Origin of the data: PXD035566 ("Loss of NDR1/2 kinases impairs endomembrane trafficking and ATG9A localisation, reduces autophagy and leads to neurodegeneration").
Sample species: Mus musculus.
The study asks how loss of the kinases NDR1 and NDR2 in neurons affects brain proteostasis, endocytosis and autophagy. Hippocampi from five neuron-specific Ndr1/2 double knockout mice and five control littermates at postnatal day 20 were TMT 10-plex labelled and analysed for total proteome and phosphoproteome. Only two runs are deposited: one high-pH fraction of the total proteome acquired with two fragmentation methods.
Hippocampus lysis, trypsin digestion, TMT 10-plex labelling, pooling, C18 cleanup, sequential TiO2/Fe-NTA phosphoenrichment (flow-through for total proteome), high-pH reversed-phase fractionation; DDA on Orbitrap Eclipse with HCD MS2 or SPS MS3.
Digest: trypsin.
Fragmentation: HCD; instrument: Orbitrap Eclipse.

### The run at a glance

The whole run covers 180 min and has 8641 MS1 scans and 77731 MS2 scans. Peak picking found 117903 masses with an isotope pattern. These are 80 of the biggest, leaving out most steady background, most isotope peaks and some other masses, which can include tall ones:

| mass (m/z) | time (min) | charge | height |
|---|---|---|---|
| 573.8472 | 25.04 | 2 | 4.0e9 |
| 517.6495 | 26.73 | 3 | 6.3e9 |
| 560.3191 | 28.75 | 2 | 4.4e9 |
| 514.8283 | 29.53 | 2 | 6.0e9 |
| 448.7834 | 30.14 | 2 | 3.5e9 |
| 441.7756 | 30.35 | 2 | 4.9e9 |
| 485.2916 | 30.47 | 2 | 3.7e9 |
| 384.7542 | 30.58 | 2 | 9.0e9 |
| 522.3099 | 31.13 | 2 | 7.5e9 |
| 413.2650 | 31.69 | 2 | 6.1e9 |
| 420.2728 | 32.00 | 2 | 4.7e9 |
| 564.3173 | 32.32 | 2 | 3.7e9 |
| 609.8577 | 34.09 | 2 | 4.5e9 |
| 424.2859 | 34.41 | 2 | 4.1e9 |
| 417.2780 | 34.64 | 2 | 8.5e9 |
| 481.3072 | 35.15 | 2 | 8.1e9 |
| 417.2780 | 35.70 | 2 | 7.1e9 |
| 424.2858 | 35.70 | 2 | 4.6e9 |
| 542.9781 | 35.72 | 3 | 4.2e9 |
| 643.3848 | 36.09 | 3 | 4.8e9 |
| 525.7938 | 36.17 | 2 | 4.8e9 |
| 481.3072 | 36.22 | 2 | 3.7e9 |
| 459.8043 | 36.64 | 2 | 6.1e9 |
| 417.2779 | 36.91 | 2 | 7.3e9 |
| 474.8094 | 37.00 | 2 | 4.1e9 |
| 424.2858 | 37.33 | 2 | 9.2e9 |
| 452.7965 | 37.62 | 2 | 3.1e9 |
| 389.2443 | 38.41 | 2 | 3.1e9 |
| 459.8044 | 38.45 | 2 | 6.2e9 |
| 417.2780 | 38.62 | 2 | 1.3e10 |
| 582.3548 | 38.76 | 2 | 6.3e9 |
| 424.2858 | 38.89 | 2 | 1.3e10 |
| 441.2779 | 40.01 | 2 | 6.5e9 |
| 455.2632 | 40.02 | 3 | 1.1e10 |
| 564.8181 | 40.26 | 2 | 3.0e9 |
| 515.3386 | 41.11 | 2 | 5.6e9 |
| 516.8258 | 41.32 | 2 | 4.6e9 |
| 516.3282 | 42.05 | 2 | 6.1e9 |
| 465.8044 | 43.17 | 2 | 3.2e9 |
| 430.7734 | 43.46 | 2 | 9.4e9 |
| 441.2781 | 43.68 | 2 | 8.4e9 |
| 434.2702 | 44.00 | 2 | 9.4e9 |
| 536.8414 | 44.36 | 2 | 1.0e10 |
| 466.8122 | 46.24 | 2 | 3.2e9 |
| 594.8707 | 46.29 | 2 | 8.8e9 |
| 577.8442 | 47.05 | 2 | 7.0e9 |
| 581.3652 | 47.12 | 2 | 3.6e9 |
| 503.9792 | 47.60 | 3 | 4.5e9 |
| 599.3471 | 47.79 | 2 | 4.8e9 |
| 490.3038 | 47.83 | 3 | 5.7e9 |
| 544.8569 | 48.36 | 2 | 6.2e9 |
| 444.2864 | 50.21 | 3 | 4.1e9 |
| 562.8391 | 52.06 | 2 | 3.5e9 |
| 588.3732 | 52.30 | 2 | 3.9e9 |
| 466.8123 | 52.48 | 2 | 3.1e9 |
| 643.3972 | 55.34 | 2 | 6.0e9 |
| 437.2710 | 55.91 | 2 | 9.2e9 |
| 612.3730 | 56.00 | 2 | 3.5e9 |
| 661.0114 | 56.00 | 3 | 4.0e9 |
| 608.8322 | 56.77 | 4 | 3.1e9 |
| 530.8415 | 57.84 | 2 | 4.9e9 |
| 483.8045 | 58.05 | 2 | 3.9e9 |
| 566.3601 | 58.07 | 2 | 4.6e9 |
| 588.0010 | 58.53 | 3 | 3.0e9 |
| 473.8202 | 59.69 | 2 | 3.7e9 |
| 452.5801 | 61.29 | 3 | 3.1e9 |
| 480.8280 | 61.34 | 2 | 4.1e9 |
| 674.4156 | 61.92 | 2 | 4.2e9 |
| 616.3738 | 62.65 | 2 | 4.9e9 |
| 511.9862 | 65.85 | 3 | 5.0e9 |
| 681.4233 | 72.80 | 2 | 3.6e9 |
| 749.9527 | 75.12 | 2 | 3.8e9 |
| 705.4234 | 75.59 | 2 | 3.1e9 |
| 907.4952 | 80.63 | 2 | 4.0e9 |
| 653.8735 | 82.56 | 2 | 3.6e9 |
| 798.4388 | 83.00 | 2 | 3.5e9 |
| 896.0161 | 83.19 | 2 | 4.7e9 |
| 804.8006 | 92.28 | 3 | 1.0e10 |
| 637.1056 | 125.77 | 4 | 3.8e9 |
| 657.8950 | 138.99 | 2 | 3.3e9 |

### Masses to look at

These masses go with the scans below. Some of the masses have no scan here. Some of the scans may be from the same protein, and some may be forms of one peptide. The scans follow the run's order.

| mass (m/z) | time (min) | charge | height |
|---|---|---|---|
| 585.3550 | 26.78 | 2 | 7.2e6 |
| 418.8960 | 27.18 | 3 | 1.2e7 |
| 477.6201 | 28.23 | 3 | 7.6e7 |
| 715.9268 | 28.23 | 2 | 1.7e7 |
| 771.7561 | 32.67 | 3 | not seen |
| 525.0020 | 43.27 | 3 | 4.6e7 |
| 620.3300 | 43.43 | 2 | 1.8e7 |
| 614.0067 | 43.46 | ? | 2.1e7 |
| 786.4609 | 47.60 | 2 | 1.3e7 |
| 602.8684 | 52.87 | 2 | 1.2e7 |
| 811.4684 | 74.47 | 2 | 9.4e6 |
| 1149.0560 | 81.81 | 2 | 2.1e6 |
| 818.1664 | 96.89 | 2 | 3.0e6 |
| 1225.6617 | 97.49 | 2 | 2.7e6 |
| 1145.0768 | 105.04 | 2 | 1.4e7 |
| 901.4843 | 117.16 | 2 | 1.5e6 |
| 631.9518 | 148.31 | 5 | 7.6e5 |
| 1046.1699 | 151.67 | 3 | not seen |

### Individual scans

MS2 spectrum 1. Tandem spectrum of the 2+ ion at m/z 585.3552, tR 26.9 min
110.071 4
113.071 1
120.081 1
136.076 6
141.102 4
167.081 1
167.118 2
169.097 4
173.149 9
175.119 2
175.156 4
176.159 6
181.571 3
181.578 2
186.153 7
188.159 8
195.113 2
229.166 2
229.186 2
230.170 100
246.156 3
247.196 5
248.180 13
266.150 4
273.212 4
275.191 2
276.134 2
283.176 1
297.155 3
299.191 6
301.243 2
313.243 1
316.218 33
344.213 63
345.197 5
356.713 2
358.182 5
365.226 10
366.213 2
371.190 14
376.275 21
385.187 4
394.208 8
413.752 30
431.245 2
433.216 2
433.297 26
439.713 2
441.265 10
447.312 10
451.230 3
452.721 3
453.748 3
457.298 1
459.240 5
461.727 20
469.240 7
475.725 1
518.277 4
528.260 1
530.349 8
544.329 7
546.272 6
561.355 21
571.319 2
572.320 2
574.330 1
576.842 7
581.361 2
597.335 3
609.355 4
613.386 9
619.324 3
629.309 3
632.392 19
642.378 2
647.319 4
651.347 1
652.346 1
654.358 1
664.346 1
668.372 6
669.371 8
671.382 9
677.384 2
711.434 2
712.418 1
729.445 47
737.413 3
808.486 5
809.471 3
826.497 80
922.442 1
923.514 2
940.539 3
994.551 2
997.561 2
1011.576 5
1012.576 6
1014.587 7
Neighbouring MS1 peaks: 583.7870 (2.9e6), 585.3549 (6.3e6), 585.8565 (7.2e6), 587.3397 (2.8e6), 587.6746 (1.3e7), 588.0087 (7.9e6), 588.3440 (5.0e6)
Candidate: [TMT6plex]-NPPAQGK[TMT6plex], probability 0.99
Fragment annotation:
141.102	internal-PA-CO
167.118	internal-PP-CO
169.097	internal-PA
195.113	internal-PP
230.170	intact tag
266.150	internal-PPA
297.155	internal-PAQ
316.218	a1
344.213	b1
356.713	y5-NH3(2+)
365.226	y5(2+)
376.275	y1
394.208	internal-PPAQ
413.752	y6(2+)
433.297	y2
441.265	b2
451.230	internal-PPAQG
544.329	y3-NH3
561.355	y3
576.842	p-NH3(2+)
581.361	a4
609.355	b4
632.392	y4
712.418	y5-NH3
729.445	y5
737.413	b5
809.471	y6-NH3
826.497	y6

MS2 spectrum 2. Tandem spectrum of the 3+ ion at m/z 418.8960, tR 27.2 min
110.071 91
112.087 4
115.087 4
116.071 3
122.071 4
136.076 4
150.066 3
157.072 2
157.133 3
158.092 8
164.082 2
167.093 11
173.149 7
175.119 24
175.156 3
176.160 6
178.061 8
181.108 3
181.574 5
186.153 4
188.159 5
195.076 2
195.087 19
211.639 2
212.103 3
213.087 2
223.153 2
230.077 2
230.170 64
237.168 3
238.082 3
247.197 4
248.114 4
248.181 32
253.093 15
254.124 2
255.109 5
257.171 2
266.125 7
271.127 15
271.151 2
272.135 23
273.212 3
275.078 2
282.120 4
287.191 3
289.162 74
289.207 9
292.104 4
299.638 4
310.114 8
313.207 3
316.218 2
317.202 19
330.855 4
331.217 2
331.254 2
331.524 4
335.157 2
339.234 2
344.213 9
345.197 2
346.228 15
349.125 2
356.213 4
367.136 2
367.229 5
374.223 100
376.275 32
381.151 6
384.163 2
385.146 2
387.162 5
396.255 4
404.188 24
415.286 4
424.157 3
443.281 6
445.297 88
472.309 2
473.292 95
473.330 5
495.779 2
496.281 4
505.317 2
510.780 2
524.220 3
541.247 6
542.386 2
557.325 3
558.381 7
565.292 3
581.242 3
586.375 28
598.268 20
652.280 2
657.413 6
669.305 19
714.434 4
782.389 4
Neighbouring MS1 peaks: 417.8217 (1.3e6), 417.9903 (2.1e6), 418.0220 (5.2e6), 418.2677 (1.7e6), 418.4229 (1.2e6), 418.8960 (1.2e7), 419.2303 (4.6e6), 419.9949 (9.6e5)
Candidate: [TMT6plex]-SGVLAGHDNR, probability 0.99
Fragment annotation:
110.071	H immonium
112.087	R-NH3 immonium
158.092	y1-NH3
167.093	internal-GH-CO
175.119	y1
195.087	internal-GH
230.077	internal-DN
230.170	intact tag
253.093	internal-HD
266.125	internal-AGH
271.127	y4(2+)
271.151	y2-H2O
272.135	y2-NH3
289.162	y2
289.207	a1
299.638	y5(2+)
310.114	internal-GHD
317.202	b1
335.157	y6(2+)
346.228	a2
356.213	b2-H2O
367.136	internal-HDN
374.223	b2
381.151	internal-AGHD
387.162	y3-NH3
404.188	y3
424.157	internal-GHDN
445.297	a3
473.292	b3
524.220	y4-NH3
541.247	y4
558.381	a4
581.242	y5-NH3
586.375	b4
598.268	y5
652.280	y6-NH3
657.413	b5
669.305	y6
714.434	b6
782.389	y7

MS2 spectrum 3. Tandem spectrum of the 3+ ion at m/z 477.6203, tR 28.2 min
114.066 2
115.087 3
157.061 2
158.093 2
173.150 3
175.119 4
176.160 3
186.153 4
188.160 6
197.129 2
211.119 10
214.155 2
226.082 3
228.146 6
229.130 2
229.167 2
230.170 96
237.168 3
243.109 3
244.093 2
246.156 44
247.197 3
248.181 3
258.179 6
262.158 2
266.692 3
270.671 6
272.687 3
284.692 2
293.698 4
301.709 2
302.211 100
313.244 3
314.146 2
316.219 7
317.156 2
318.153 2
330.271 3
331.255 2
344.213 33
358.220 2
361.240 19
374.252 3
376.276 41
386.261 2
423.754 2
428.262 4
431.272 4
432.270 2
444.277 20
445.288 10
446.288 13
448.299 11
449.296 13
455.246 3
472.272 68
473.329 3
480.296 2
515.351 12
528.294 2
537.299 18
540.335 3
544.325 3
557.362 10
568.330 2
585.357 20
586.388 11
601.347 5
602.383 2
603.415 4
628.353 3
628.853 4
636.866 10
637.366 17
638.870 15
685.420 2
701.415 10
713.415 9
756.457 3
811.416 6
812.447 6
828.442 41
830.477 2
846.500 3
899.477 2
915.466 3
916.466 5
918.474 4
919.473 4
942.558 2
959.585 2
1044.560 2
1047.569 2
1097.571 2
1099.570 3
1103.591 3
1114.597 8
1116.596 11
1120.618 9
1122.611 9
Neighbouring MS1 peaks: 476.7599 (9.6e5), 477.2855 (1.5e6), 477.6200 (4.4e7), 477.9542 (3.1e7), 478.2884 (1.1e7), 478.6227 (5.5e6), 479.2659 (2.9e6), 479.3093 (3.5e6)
Candidate: [TMT6plex]-NQIQDARK[TMT6plex], probability 0.99
Fragment annotation:
228.146	internal-AR
230.170	intact tag
244.093	internal-QD
258.179	y2-NH3(2+)
266.692	y2(2+)
293.698	y3-NH3(2+)
302.211	y3(2+)
316.219	a1
344.213	b1
376.276	y1
423.754	y5(2+)
444.277	a2
455.246	b2-NH3
472.272	b2
480.296	y6(2+)
515.351	y2-NH3
528.294	b7(2+)
544.325	y7(2+)
557.362	a3
568.330	b3-NH3
585.357	b3
586.388	y3-NH3
603.415	y3
685.420	a4
701.415	y4-NH3
713.415	b4
811.416	b5-NH3
828.442	b5
846.500	y5
899.477	b6
942.558	y6-NH3
959.585	y6

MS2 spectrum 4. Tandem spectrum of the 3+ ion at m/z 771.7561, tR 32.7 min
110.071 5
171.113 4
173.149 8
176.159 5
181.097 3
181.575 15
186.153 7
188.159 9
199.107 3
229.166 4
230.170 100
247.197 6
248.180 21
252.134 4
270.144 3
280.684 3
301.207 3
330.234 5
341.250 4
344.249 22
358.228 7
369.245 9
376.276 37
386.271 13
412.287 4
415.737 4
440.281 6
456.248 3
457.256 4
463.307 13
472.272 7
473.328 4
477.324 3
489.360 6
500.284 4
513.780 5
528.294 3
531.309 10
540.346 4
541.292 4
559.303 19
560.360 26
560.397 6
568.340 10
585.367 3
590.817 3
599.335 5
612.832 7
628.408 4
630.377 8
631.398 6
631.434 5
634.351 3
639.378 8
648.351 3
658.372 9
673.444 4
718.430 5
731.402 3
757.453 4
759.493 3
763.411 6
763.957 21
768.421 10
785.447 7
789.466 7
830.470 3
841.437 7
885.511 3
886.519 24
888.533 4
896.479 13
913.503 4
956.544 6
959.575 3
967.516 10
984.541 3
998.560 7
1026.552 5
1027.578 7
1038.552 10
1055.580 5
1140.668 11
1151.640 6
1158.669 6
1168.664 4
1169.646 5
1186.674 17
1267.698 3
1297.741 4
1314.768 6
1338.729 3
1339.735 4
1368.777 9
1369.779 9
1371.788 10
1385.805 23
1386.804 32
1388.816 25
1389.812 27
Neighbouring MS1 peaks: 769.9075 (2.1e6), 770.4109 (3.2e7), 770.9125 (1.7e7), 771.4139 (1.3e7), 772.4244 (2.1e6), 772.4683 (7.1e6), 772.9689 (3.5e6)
Candidate: [TMT6plex]-ERNQTPAPTAAQTSAPSK[TMT6plex], probability 0.90
Fragment annotation:
230.170	intact tag
280.684	y3(2+)
376.276	y1
463.307	y2
513.780	b7(2+)
560.360	y3
612.832	b9(2+)
631.398	y4
648.351	b10(2+)
718.430	y5
841.437	b5-NH3
998.560	a7
1026.552	b7

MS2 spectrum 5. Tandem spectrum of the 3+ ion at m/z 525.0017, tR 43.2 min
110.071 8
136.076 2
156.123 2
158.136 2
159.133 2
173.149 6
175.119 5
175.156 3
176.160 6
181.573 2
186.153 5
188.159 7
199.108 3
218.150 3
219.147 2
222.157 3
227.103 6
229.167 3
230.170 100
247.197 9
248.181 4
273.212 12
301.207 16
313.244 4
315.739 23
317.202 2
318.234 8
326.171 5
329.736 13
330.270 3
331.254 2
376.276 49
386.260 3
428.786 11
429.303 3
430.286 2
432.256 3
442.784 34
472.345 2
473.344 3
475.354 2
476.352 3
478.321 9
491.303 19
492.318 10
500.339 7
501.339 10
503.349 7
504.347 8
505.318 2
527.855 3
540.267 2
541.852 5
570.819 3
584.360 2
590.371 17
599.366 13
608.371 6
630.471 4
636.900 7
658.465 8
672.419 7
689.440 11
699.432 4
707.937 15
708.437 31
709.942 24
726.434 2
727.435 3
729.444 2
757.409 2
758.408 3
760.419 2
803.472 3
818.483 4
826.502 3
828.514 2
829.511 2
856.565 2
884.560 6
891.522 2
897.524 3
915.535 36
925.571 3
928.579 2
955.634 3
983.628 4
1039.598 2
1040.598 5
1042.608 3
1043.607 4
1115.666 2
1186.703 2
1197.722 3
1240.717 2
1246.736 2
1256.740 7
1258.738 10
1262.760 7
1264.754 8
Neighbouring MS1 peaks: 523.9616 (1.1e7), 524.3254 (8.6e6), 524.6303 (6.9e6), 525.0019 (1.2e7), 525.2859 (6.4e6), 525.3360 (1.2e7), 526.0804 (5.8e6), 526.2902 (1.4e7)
Candidate: [TMT6plex]-AK[TMT6plex]PEVVDK[TMT6plex], probability 0.99
Fragment annotation:
230.170	intact tag
273.212	a1
301.207	b1
326.171	internal-PEV
329.736	b2(2+)
376.276	y1
442.784	b4(2+)
491.303	y2
492.318	b5(2+)
540.267	internal-PEVVD
541.852	b6(2+)
584.360	internal-K[TMT6plex]PE
590.371	y3
599.366	b7(2+)
630.471	a2
636.900	y7(2+)
658.465	b2
672.419	y4-NH3
689.440	y4
818.483	y5
856.565	a4
884.560	b4
897.524	y6-H2O
915.535	y6
955.634	a5
983.628	b5
1197.722	b7

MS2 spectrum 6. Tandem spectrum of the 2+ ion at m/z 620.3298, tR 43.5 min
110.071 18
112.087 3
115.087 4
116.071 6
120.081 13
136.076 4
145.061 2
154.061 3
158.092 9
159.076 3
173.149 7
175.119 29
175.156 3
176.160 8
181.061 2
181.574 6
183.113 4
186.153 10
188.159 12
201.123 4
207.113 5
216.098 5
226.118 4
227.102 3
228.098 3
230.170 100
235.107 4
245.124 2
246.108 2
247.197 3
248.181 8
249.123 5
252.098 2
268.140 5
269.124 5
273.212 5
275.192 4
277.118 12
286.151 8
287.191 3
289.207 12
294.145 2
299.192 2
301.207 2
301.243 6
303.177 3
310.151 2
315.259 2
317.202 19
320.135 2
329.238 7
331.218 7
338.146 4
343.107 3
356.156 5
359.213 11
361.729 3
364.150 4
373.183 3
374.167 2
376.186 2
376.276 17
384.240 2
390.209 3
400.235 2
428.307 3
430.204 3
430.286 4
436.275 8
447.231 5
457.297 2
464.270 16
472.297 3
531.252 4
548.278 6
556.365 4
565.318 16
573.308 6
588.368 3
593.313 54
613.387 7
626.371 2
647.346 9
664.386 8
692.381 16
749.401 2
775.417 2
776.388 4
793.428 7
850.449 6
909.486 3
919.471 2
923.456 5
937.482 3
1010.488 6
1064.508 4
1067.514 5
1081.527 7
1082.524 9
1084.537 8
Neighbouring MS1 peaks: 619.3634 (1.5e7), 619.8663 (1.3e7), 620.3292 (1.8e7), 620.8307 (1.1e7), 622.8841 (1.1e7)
Candidate: [TMT6plex]-SFEVTGSQR, probability 0.99
Fragment annotation:
112.087	R-NH3 immonium
120.081	F immonium
158.092	y1-NH3
175.119	y1
228.098	internal-TGS-H2O
230.170	intact tag
246.108	internal-TGS
286.151	y2-NH3
289.207	a1
303.177	y2
317.202	b1
373.183	y3-NH3
374.167	internal-TGSQ
376.186	internal-FEV
390.209	y3
430.204	y4-NH3
436.275	a2
447.231	y4
464.270	b2
531.252	y5-NH3
548.278	y5
565.318	a3
593.313	b3
647.346	y6
664.386	a4
692.381	b4
775.417	b5-H2O
776.388	y7
793.428	b5
850.449	b6
909.486	a7
919.471	b7-H2O
923.456	y8
937.482	b7

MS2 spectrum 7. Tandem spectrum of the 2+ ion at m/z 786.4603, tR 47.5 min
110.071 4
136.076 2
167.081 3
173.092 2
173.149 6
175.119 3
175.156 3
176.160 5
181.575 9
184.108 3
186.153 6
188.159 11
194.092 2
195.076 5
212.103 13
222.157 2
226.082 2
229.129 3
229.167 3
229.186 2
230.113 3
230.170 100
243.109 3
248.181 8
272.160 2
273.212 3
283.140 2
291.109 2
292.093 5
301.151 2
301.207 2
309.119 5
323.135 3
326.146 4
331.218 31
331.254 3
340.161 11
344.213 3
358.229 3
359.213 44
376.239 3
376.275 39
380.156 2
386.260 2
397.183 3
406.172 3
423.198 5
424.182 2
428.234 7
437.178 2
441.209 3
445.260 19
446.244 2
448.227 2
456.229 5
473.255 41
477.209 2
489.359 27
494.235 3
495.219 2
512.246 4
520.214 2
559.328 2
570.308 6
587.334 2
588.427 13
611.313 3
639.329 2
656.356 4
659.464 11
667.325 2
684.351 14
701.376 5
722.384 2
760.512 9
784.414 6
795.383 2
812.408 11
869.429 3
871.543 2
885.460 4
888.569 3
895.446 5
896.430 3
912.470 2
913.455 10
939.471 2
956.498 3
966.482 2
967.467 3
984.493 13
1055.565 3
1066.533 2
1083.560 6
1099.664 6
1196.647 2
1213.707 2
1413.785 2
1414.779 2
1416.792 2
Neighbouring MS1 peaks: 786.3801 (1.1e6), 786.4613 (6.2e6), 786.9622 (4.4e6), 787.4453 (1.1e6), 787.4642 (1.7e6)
Candidate: [TMT6plex]-ENPNQTAVIK[TMT6plex], probability 0.90; alternatively [TMT6plex]-GGEQSQPGLLK[TMT6plex], probability 0.05
Different peptides fit this precursor.
Fragment annotation under the best match:
173.092	internal-TA
184.108	internal-NP-CO
212.103	internal-NP
230.113	internal-QT
230.170	intact tag
243.109	internal-NQ
272.160	internal-TAV
283.140	internal-QTA-H2O
301.151	internal-QTA
326.146	internal-NPN
331.218	a1
340.161	internal-PNQ
359.213	b1
376.275	y1
441.209	internal-PNQT
445.260	a2
456.229	b2-NH3
473.255	b2
489.359	y2
512.246	internal-PNQTA
570.308	b3
588.427	y3
611.313	internal-PNQTAV
656.356	a4
659.464	y4
667.325	b4-NH3
684.351	b4
760.512	y5
784.414	a5
795.383	b5-NH3
812.408	b5
871.543	y6-NH3
885.460	a6
888.569	y6
895.446	b6-H2O
896.430	b6-NH3
913.455	b6
956.498	a7
966.482	b7-H2O
967.467	b7-NH3
984.493	b7
1055.565	a8
1066.533	b8-NH3
1083.560	b8
1099.664	y8
1196.647	b9
1213.707	y9

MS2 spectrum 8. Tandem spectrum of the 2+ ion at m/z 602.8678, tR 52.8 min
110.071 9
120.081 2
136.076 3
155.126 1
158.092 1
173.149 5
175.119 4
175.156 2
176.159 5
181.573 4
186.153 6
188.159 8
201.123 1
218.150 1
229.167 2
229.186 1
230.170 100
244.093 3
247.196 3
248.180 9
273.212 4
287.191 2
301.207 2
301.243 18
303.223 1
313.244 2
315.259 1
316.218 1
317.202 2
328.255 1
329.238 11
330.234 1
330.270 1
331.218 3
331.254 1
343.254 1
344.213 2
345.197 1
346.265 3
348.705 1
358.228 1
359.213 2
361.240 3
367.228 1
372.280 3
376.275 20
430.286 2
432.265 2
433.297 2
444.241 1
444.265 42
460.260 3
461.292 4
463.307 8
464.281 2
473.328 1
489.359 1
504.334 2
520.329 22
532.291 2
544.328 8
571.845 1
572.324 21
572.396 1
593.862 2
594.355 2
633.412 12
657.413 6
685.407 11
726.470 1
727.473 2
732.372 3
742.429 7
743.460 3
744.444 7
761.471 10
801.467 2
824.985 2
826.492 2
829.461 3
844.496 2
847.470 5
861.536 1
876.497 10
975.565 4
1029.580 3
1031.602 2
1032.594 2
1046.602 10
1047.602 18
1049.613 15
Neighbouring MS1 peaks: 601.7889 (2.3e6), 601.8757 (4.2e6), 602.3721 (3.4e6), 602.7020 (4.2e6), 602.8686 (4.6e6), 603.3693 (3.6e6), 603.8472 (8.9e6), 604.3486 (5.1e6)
Candidate: [TMT6plex]-VDQLGSK[TMT6plex], probability 0.99
Fragment annotation:
230.170	intact tag
244.093	internal-DQ
301.243	a1
329.238	b1
376.275	y1
444.265	b2
463.307	y2
520.329	y3
544.328	a3
572.324	b3
593.862	p-H2O(2+)
594.355	p-NH3(2+)
633.412	y4
657.413	a4
685.407	b4
742.429	b5
743.460	y5-H2O
744.444	y5-NH3
761.471	y5
801.467	a6
829.461	b6
876.497	y6

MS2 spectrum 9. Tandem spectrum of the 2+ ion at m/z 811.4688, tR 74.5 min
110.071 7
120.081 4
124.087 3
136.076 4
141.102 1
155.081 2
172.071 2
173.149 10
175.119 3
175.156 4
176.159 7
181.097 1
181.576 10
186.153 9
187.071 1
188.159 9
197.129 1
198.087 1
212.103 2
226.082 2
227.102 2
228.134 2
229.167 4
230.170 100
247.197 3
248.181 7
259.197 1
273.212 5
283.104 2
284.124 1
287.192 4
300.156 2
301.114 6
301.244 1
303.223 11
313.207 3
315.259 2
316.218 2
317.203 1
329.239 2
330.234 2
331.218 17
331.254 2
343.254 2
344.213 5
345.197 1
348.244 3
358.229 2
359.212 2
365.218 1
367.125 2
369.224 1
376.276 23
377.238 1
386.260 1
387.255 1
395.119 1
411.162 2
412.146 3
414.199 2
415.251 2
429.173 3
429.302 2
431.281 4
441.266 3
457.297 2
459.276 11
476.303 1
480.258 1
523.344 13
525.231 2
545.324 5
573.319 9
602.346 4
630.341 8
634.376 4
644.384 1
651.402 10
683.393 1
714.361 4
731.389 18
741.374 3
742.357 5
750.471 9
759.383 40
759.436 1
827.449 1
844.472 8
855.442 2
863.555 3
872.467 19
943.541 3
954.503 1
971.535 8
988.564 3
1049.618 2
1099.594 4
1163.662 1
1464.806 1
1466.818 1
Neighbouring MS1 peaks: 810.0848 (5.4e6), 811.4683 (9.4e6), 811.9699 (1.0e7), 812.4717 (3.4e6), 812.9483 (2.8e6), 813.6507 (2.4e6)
Candidate: [TMT6plex]-TQNGEIVQFK[TMT6plex], probability 0.99
Fragment annotation:
120.081	F immonium
230.170	intact tag
283.104	internal-NGE-H2O
300.156	internal-GEI
301.114	internal-NGE
303.223	a1
331.218	b1
376.276	y1
414.199	internal-NGEI
429.173	internal-QNGE
431.281	a2
441.266	b2-H2O
459.276	b2
523.344	y2
545.324	a3
573.319	b3
602.346	a4
630.341	b4
634.376	y3-NH3
651.402	y3
731.389	a5
741.374	b5-H2O
742.357	b5-NH3
750.471	y4
759.383	b5
844.472	a6
855.442	b6-NH3
863.555	y5
872.467	b6
943.541	a7
954.503	b7-NH3
971.535	b7
1049.618	y7
1099.594	b8
1163.662	y8

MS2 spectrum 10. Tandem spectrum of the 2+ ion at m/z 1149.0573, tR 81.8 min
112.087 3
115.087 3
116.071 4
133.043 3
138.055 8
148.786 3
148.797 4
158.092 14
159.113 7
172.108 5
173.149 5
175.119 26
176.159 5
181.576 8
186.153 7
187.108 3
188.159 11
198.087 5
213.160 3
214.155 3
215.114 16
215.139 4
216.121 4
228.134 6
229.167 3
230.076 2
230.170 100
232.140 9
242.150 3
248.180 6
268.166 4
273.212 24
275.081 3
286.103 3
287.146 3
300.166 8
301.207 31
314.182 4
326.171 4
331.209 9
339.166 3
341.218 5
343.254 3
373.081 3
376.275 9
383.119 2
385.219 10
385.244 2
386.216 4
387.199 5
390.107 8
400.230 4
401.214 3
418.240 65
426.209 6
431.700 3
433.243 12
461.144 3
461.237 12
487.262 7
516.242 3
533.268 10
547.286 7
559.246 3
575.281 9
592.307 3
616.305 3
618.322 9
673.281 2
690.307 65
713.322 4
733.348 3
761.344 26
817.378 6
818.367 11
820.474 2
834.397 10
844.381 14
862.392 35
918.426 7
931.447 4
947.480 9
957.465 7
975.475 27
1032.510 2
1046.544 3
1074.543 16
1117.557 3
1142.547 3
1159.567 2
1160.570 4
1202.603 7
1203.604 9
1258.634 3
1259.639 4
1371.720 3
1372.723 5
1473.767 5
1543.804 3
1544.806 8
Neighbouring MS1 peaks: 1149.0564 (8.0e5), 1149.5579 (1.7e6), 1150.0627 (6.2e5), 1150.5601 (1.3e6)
Candidate: [TMT6plex]-AC[Carbamidomethyl]NDATLVQITSNM[Oxidation]DSVGR, probability 0.99
Fragment annotation:
112.087	R-NH3 immonium
133.043	C(cam) immonium
158.092	y1-NH3
159.113	internal-SV-CO
175.119	y1
187.108	internal-SV
213.160	internal-LV
214.155	internal-QI-CO
215.114	y2-NH3
215.139	internal-TL
228.134	internal-VQ
230.076	internal-ND
230.170	intact tag
232.140	y2
242.150	internal-QI
273.212	a1
275.081	internal-C[Carbamidomethyl]N
301.207	b1
314.182	y3-NH3
331.209	y3
341.218	internal-LVQ
385.244	internal-ATLV
390.107	internal-C[Carbamidomethyl]ND
400.230	y4-H2O
401.214	y4-NH3
418.240	y4
433.243	a2
461.144	internal-C[Carbamidomethyl]NDA
461.237	b2
516.242	y5-NH3
533.268	y5
547.286	a3
575.281	b3
616.305	y6-CH4SO
673.281	b4-NH3
690.307	b4
733.348	a5
761.344	b5
817.378	y8-CH4SO
834.397	a6
844.381	b6-H2O
862.392	b6
918.426	y9-CH4SO
947.480	a7
957.465	b7-H2O
975.475	b7
1046.544	a8
1074.543	b8
1159.567	y11-CH4SO
1202.603	b9
1203.604	b9+i
1258.634	y12-CH4SO
1259.639	y12-CH4SO+i
1371.720	y13-CH4SO
1543.804	y15-CH4SO

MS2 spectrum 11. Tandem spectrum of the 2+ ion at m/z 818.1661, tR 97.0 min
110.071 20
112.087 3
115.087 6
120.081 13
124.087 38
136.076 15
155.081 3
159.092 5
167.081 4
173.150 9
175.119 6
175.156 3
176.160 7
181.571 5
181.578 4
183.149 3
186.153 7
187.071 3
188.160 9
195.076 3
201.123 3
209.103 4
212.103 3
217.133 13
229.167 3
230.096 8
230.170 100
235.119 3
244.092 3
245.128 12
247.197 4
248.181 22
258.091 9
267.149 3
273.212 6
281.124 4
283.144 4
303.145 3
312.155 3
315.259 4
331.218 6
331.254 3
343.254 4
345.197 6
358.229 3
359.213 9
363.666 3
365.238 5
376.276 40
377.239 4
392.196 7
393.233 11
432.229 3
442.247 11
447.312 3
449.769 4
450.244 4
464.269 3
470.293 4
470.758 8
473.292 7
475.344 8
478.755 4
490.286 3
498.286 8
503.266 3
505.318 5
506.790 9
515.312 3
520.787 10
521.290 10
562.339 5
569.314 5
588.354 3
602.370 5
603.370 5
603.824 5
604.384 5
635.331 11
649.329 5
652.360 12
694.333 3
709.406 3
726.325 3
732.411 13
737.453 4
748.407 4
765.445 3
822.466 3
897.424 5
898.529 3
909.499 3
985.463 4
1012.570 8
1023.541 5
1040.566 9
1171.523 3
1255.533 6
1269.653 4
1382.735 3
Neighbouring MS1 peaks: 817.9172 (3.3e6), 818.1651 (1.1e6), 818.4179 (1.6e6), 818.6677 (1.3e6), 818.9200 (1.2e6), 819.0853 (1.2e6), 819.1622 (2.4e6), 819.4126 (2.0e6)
Candidate: none found

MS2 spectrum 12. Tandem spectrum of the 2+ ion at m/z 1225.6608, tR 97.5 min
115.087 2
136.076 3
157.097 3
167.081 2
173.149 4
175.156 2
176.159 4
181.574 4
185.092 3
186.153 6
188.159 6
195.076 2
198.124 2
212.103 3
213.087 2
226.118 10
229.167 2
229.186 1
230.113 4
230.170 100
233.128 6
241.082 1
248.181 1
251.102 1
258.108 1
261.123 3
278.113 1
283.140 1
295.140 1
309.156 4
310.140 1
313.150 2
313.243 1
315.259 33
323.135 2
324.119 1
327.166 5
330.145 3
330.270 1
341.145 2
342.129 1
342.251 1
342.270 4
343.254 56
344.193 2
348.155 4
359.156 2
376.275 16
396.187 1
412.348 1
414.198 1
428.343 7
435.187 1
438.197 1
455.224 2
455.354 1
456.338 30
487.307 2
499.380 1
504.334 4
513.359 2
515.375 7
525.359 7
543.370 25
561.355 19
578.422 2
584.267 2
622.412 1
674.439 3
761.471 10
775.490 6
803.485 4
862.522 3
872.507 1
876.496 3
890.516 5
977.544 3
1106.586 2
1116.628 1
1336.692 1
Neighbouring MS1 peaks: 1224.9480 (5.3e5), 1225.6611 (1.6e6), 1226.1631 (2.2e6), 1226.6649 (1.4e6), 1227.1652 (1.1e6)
Candidate: [TMT6plex]-LLSPYSPQTQETDSIGQK[TMT6plex], probability 0.99
Fragment annotation:
136.076	Y immonium
157.097	internal-SP-CO
167.081	internal-SP-H2O
185.092	internal-SP
198.124	internal-PQ-CO
212.103	internal-QT-H2O
226.118	internal-PQ
230.113	internal-QT
230.170	intact tag
233.128	internal-PY-CO
251.102	internal-YS
258.108	internal-QE
261.123	internal-PY
295.140	internal-SPQ-H2O
309.156	internal-PQT-H2O
313.150	internal-SPQ
315.259	a1
327.166	internal-PQT
330.145	internal-SPY-H2O
341.145	internal-TQE-H2O
343.254	b1
348.155	internal-SPY
359.156	internal-TQE
376.275	y1
414.198	internal-SPQT
428.343	a2
435.187	internal-SPYS
455.224	internal-PQTQ
456.338	b2
487.307	y2-NH3
504.334	y2
515.375	a3
525.359	b3-H2O
543.370	b3
561.355	y3
584.267	internal-PQTQE
622.412	b4-H2O
674.439	y4
761.471	y5
775.490	a5
803.485	b5
862.522	a6
872.507	b6-H2O
876.496	y6
890.516	b6
977.544	y7
1106.586	y8

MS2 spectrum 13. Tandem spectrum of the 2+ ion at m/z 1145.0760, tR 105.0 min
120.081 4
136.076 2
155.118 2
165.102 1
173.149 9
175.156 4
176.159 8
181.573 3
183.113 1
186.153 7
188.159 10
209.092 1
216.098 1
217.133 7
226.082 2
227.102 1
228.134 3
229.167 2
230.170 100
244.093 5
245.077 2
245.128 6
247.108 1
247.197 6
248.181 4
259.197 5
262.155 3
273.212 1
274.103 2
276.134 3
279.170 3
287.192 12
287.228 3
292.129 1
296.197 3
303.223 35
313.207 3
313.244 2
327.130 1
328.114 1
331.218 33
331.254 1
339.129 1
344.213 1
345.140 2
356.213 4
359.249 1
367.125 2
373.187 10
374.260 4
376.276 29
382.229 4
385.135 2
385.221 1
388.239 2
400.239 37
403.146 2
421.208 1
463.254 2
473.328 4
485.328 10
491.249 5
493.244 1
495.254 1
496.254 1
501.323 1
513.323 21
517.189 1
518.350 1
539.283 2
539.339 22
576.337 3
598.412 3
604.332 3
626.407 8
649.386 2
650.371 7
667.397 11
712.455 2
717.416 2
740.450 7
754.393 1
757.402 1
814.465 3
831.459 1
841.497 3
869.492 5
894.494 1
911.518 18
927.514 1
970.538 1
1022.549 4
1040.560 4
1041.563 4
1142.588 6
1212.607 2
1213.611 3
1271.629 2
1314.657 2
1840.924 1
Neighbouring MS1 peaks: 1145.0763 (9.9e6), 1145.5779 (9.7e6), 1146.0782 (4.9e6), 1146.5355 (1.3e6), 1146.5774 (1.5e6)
Candidate: no reliable match

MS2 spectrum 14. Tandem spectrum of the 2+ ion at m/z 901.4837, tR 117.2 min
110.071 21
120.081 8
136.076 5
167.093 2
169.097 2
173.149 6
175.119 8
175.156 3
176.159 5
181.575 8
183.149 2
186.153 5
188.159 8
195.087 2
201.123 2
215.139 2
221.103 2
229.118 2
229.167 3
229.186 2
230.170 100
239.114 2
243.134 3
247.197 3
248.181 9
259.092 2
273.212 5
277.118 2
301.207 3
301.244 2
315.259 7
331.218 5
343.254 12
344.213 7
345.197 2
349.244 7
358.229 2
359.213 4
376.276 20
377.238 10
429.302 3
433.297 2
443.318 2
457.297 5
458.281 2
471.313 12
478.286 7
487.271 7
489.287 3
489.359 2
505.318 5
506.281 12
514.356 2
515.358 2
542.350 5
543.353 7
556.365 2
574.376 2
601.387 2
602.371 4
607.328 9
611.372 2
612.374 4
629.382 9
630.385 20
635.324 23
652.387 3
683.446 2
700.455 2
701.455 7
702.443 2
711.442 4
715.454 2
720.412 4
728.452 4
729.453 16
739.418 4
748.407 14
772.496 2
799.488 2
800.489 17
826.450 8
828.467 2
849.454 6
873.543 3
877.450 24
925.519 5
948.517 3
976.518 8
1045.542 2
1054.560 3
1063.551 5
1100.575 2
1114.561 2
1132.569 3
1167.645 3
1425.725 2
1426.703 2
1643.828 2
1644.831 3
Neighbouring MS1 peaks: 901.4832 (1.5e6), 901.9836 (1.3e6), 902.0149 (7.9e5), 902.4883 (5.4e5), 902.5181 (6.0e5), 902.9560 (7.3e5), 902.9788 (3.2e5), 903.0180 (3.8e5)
Candidate: [TMT6plex]-FEELEVSSFEK[TMT6plex], probability 0.99
Fragment annotation:
120.081	F immonium
230.170	intact tag
349.244	a1
376.276	y1
377.238	b1
478.286	a2
505.318	y2
506.281	b2
607.328	a3
635.324	b3
652.387	y3
720.412	a4
739.418	y4
748.407	b4
826.450	y5
849.454	a5
877.450	b5
925.519	y6
976.518	b6
1045.542	b7-H2O
1054.560	y7
1063.551	b7
1132.569	b8-H2O
1167.645	y8
1425.725	y10
1426.703	b10

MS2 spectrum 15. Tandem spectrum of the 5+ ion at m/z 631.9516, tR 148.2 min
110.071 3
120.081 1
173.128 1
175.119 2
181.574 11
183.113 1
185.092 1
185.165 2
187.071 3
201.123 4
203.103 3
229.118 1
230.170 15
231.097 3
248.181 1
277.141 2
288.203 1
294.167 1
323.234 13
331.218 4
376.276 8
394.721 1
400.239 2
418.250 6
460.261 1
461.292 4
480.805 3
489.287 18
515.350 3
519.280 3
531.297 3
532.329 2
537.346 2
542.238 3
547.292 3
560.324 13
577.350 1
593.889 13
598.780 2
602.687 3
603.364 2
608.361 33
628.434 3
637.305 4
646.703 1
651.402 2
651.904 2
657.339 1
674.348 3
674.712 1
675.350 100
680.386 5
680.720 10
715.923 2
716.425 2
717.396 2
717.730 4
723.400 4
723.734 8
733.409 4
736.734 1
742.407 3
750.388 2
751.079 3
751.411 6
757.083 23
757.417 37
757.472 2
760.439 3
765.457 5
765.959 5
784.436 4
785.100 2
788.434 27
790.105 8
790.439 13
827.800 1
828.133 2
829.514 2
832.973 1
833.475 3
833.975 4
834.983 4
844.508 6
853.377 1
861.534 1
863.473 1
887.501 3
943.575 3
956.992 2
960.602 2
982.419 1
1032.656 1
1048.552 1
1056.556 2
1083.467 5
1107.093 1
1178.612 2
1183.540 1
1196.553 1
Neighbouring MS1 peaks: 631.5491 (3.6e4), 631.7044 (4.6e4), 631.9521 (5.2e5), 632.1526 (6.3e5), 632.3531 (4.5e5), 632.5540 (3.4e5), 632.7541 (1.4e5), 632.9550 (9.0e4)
Candidate: [TMT6plex]-TSAADLVTETDHRVEDLIVSELRK[TMT6plex], probability 0.99
Fragment annotation:
110.071	H immonium
173.128	internal-VT-CO
183.113	internal-VT-H2O
187.071	internal-AD
201.123	internal-VT
203.103	internal-TE-CO
229.118	internal-DL
230.170	intact tag
231.097	internal-TE
294.167	internal-HR
323.234	y3(2+)
331.218	b1
376.276	y1
400.239	b2-H2O
418.250	b2
461.292	a3
480.805	y6(2+)
489.287	b3
515.350	y2-NH3
532.329	a4
537.346	y7(2+)
560.324	b4
593.889	y8(2+)
608.361	y13(3+)
628.434	y3-NH3
646.703	y14(3+)
651.402	y9(2+)
651.904	y9(2+)+i
675.350	b5
680.386	y15(3+)
680.720	y15(3+)+i
715.923	y10(2+)
716.425	y10(2+)+i
723.400	y16(3+)
723.734	y16(3+)+i
757.083	y17(3+)
757.417	y17(3+)+i
757.472	y4-NH3
760.439	a6
765.457	y11(2+)
765.959	y11(2+)+i
788.434	b6
790.105	y18(3+)
790.439	y18(3+)+i
827.800	y19(3+)
828.133	y19(3+)+i
844.508	y5-NH3
861.534	y5
887.501	b7
943.575	y6-NH3
960.602	y6

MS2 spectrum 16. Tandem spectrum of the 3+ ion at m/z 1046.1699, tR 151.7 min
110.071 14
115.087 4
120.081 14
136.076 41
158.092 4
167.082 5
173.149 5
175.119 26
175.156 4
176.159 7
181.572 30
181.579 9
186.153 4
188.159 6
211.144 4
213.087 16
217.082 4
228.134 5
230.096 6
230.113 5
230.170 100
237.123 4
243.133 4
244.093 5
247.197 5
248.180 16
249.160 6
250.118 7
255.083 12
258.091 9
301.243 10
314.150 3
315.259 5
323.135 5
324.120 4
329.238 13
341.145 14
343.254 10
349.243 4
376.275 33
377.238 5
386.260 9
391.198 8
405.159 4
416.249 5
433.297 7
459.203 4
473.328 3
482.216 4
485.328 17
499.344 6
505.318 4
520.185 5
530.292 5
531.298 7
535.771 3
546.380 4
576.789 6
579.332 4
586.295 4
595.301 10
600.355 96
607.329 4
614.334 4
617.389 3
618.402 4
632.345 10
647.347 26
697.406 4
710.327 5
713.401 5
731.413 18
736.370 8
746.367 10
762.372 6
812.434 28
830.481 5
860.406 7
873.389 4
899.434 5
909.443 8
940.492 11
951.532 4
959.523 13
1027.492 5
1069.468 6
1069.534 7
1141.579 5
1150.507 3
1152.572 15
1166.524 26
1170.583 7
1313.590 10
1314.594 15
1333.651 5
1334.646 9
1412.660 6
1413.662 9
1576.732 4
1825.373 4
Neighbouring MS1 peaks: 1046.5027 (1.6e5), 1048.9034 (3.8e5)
Candidate: no confident match
Seems to contain ions of: [TMT6plex]-VGVDPDQETYINYVFPC[Carbamidomethyl]FDSAQSVR (3+, m/z 1045.83): y1 175.119, b2 386.260, b3 485.328, b4 600.355, y6 647.347, b5 697.406, y7 762.372, b6 812.434, y8 909.443, b7 940.492, y9 1069.468, b8 1069.534, y10 1166.524, b9 1170.583, y11 1313.590, b10 1333.651, y12 1412.660

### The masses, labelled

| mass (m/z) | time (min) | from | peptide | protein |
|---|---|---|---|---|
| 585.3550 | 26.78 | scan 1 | [TMT6plex]-NPPAQGK[TMT6plex] | Rbm12 |
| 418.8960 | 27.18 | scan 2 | [TMT6plex]-SGVLAGHDNR | Gnb4 |
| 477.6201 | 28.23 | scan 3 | [TMT6plex]-NQIQDARK[TMT6plex] | Gnb4 |
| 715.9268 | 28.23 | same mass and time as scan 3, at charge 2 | [TMT6plex]-NQIQDARK[TMT6plex] | Gnb4 |
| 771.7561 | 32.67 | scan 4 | [TMT6plex]-ERNQTPAPTAAQTSAPSK[TMT6plex] | Dip2b |
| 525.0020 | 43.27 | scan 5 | [TMT6plex]-AK[TMT6plex]PEVVDK[TMT6plex] | Kdsr |
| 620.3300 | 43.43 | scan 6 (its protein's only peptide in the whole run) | [TMT6plex]-SFEVTGSQR | Ryr2 (rests on one peptide) |
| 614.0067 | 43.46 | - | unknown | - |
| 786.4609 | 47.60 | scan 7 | [TMT6plex]-ENPNQTAVIK[TMT6plex] | - |
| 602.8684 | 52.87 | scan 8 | [TMT6plex]-VDQLGSK[TMT6plex] | D17h6s53e |
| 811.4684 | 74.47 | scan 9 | [TMT6plex]-TQNGEIVQFK[TMT6plex] | Dip2b |
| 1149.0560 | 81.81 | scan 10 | [TMT6plex]-AC[Carbamidomethyl]NDATLVQITSNM[Oxidation]DSVGR | Gnb4 |
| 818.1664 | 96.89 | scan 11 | unknown | - |
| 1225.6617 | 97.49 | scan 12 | [TMT6plex]-LLSPYSPQTQETDSIGQK[TMT6plex] | Dip2b |
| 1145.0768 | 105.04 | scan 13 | unknown | - |
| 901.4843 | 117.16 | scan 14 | [TMT6plex]-FEELEVSSFEK[TMT6plex] | Kdsr |
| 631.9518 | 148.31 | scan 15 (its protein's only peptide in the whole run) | [TMT6plex]-TSAADLVTETDHRVEDLIVSELRK[TMT6plex] | Impa2 (rests on one peptide) |
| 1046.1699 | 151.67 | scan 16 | unknown | - |

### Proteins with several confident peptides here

- Scans 2, 3 and 10: 3 peptides of Guanine nucleotide-binding protein subunit beta-4 (Gnb4, P29387). These scans cover residues 16-42 and 305-314 of its 340 residues.
- Scans 4, 9 and 12: 3 peptides of Disco-interacting protein 2 homolog B (Dip2b, Q3UH60). These scans cover residues 48-83 and 469-478 of its 1574 residues.
- Scans 5 and 14: 2 peptides of 3-ketodihydrosphingosine reductase (Kdsr, Q6GV12). These scans cover residues 130-140 and 323-330 of its 332 residues.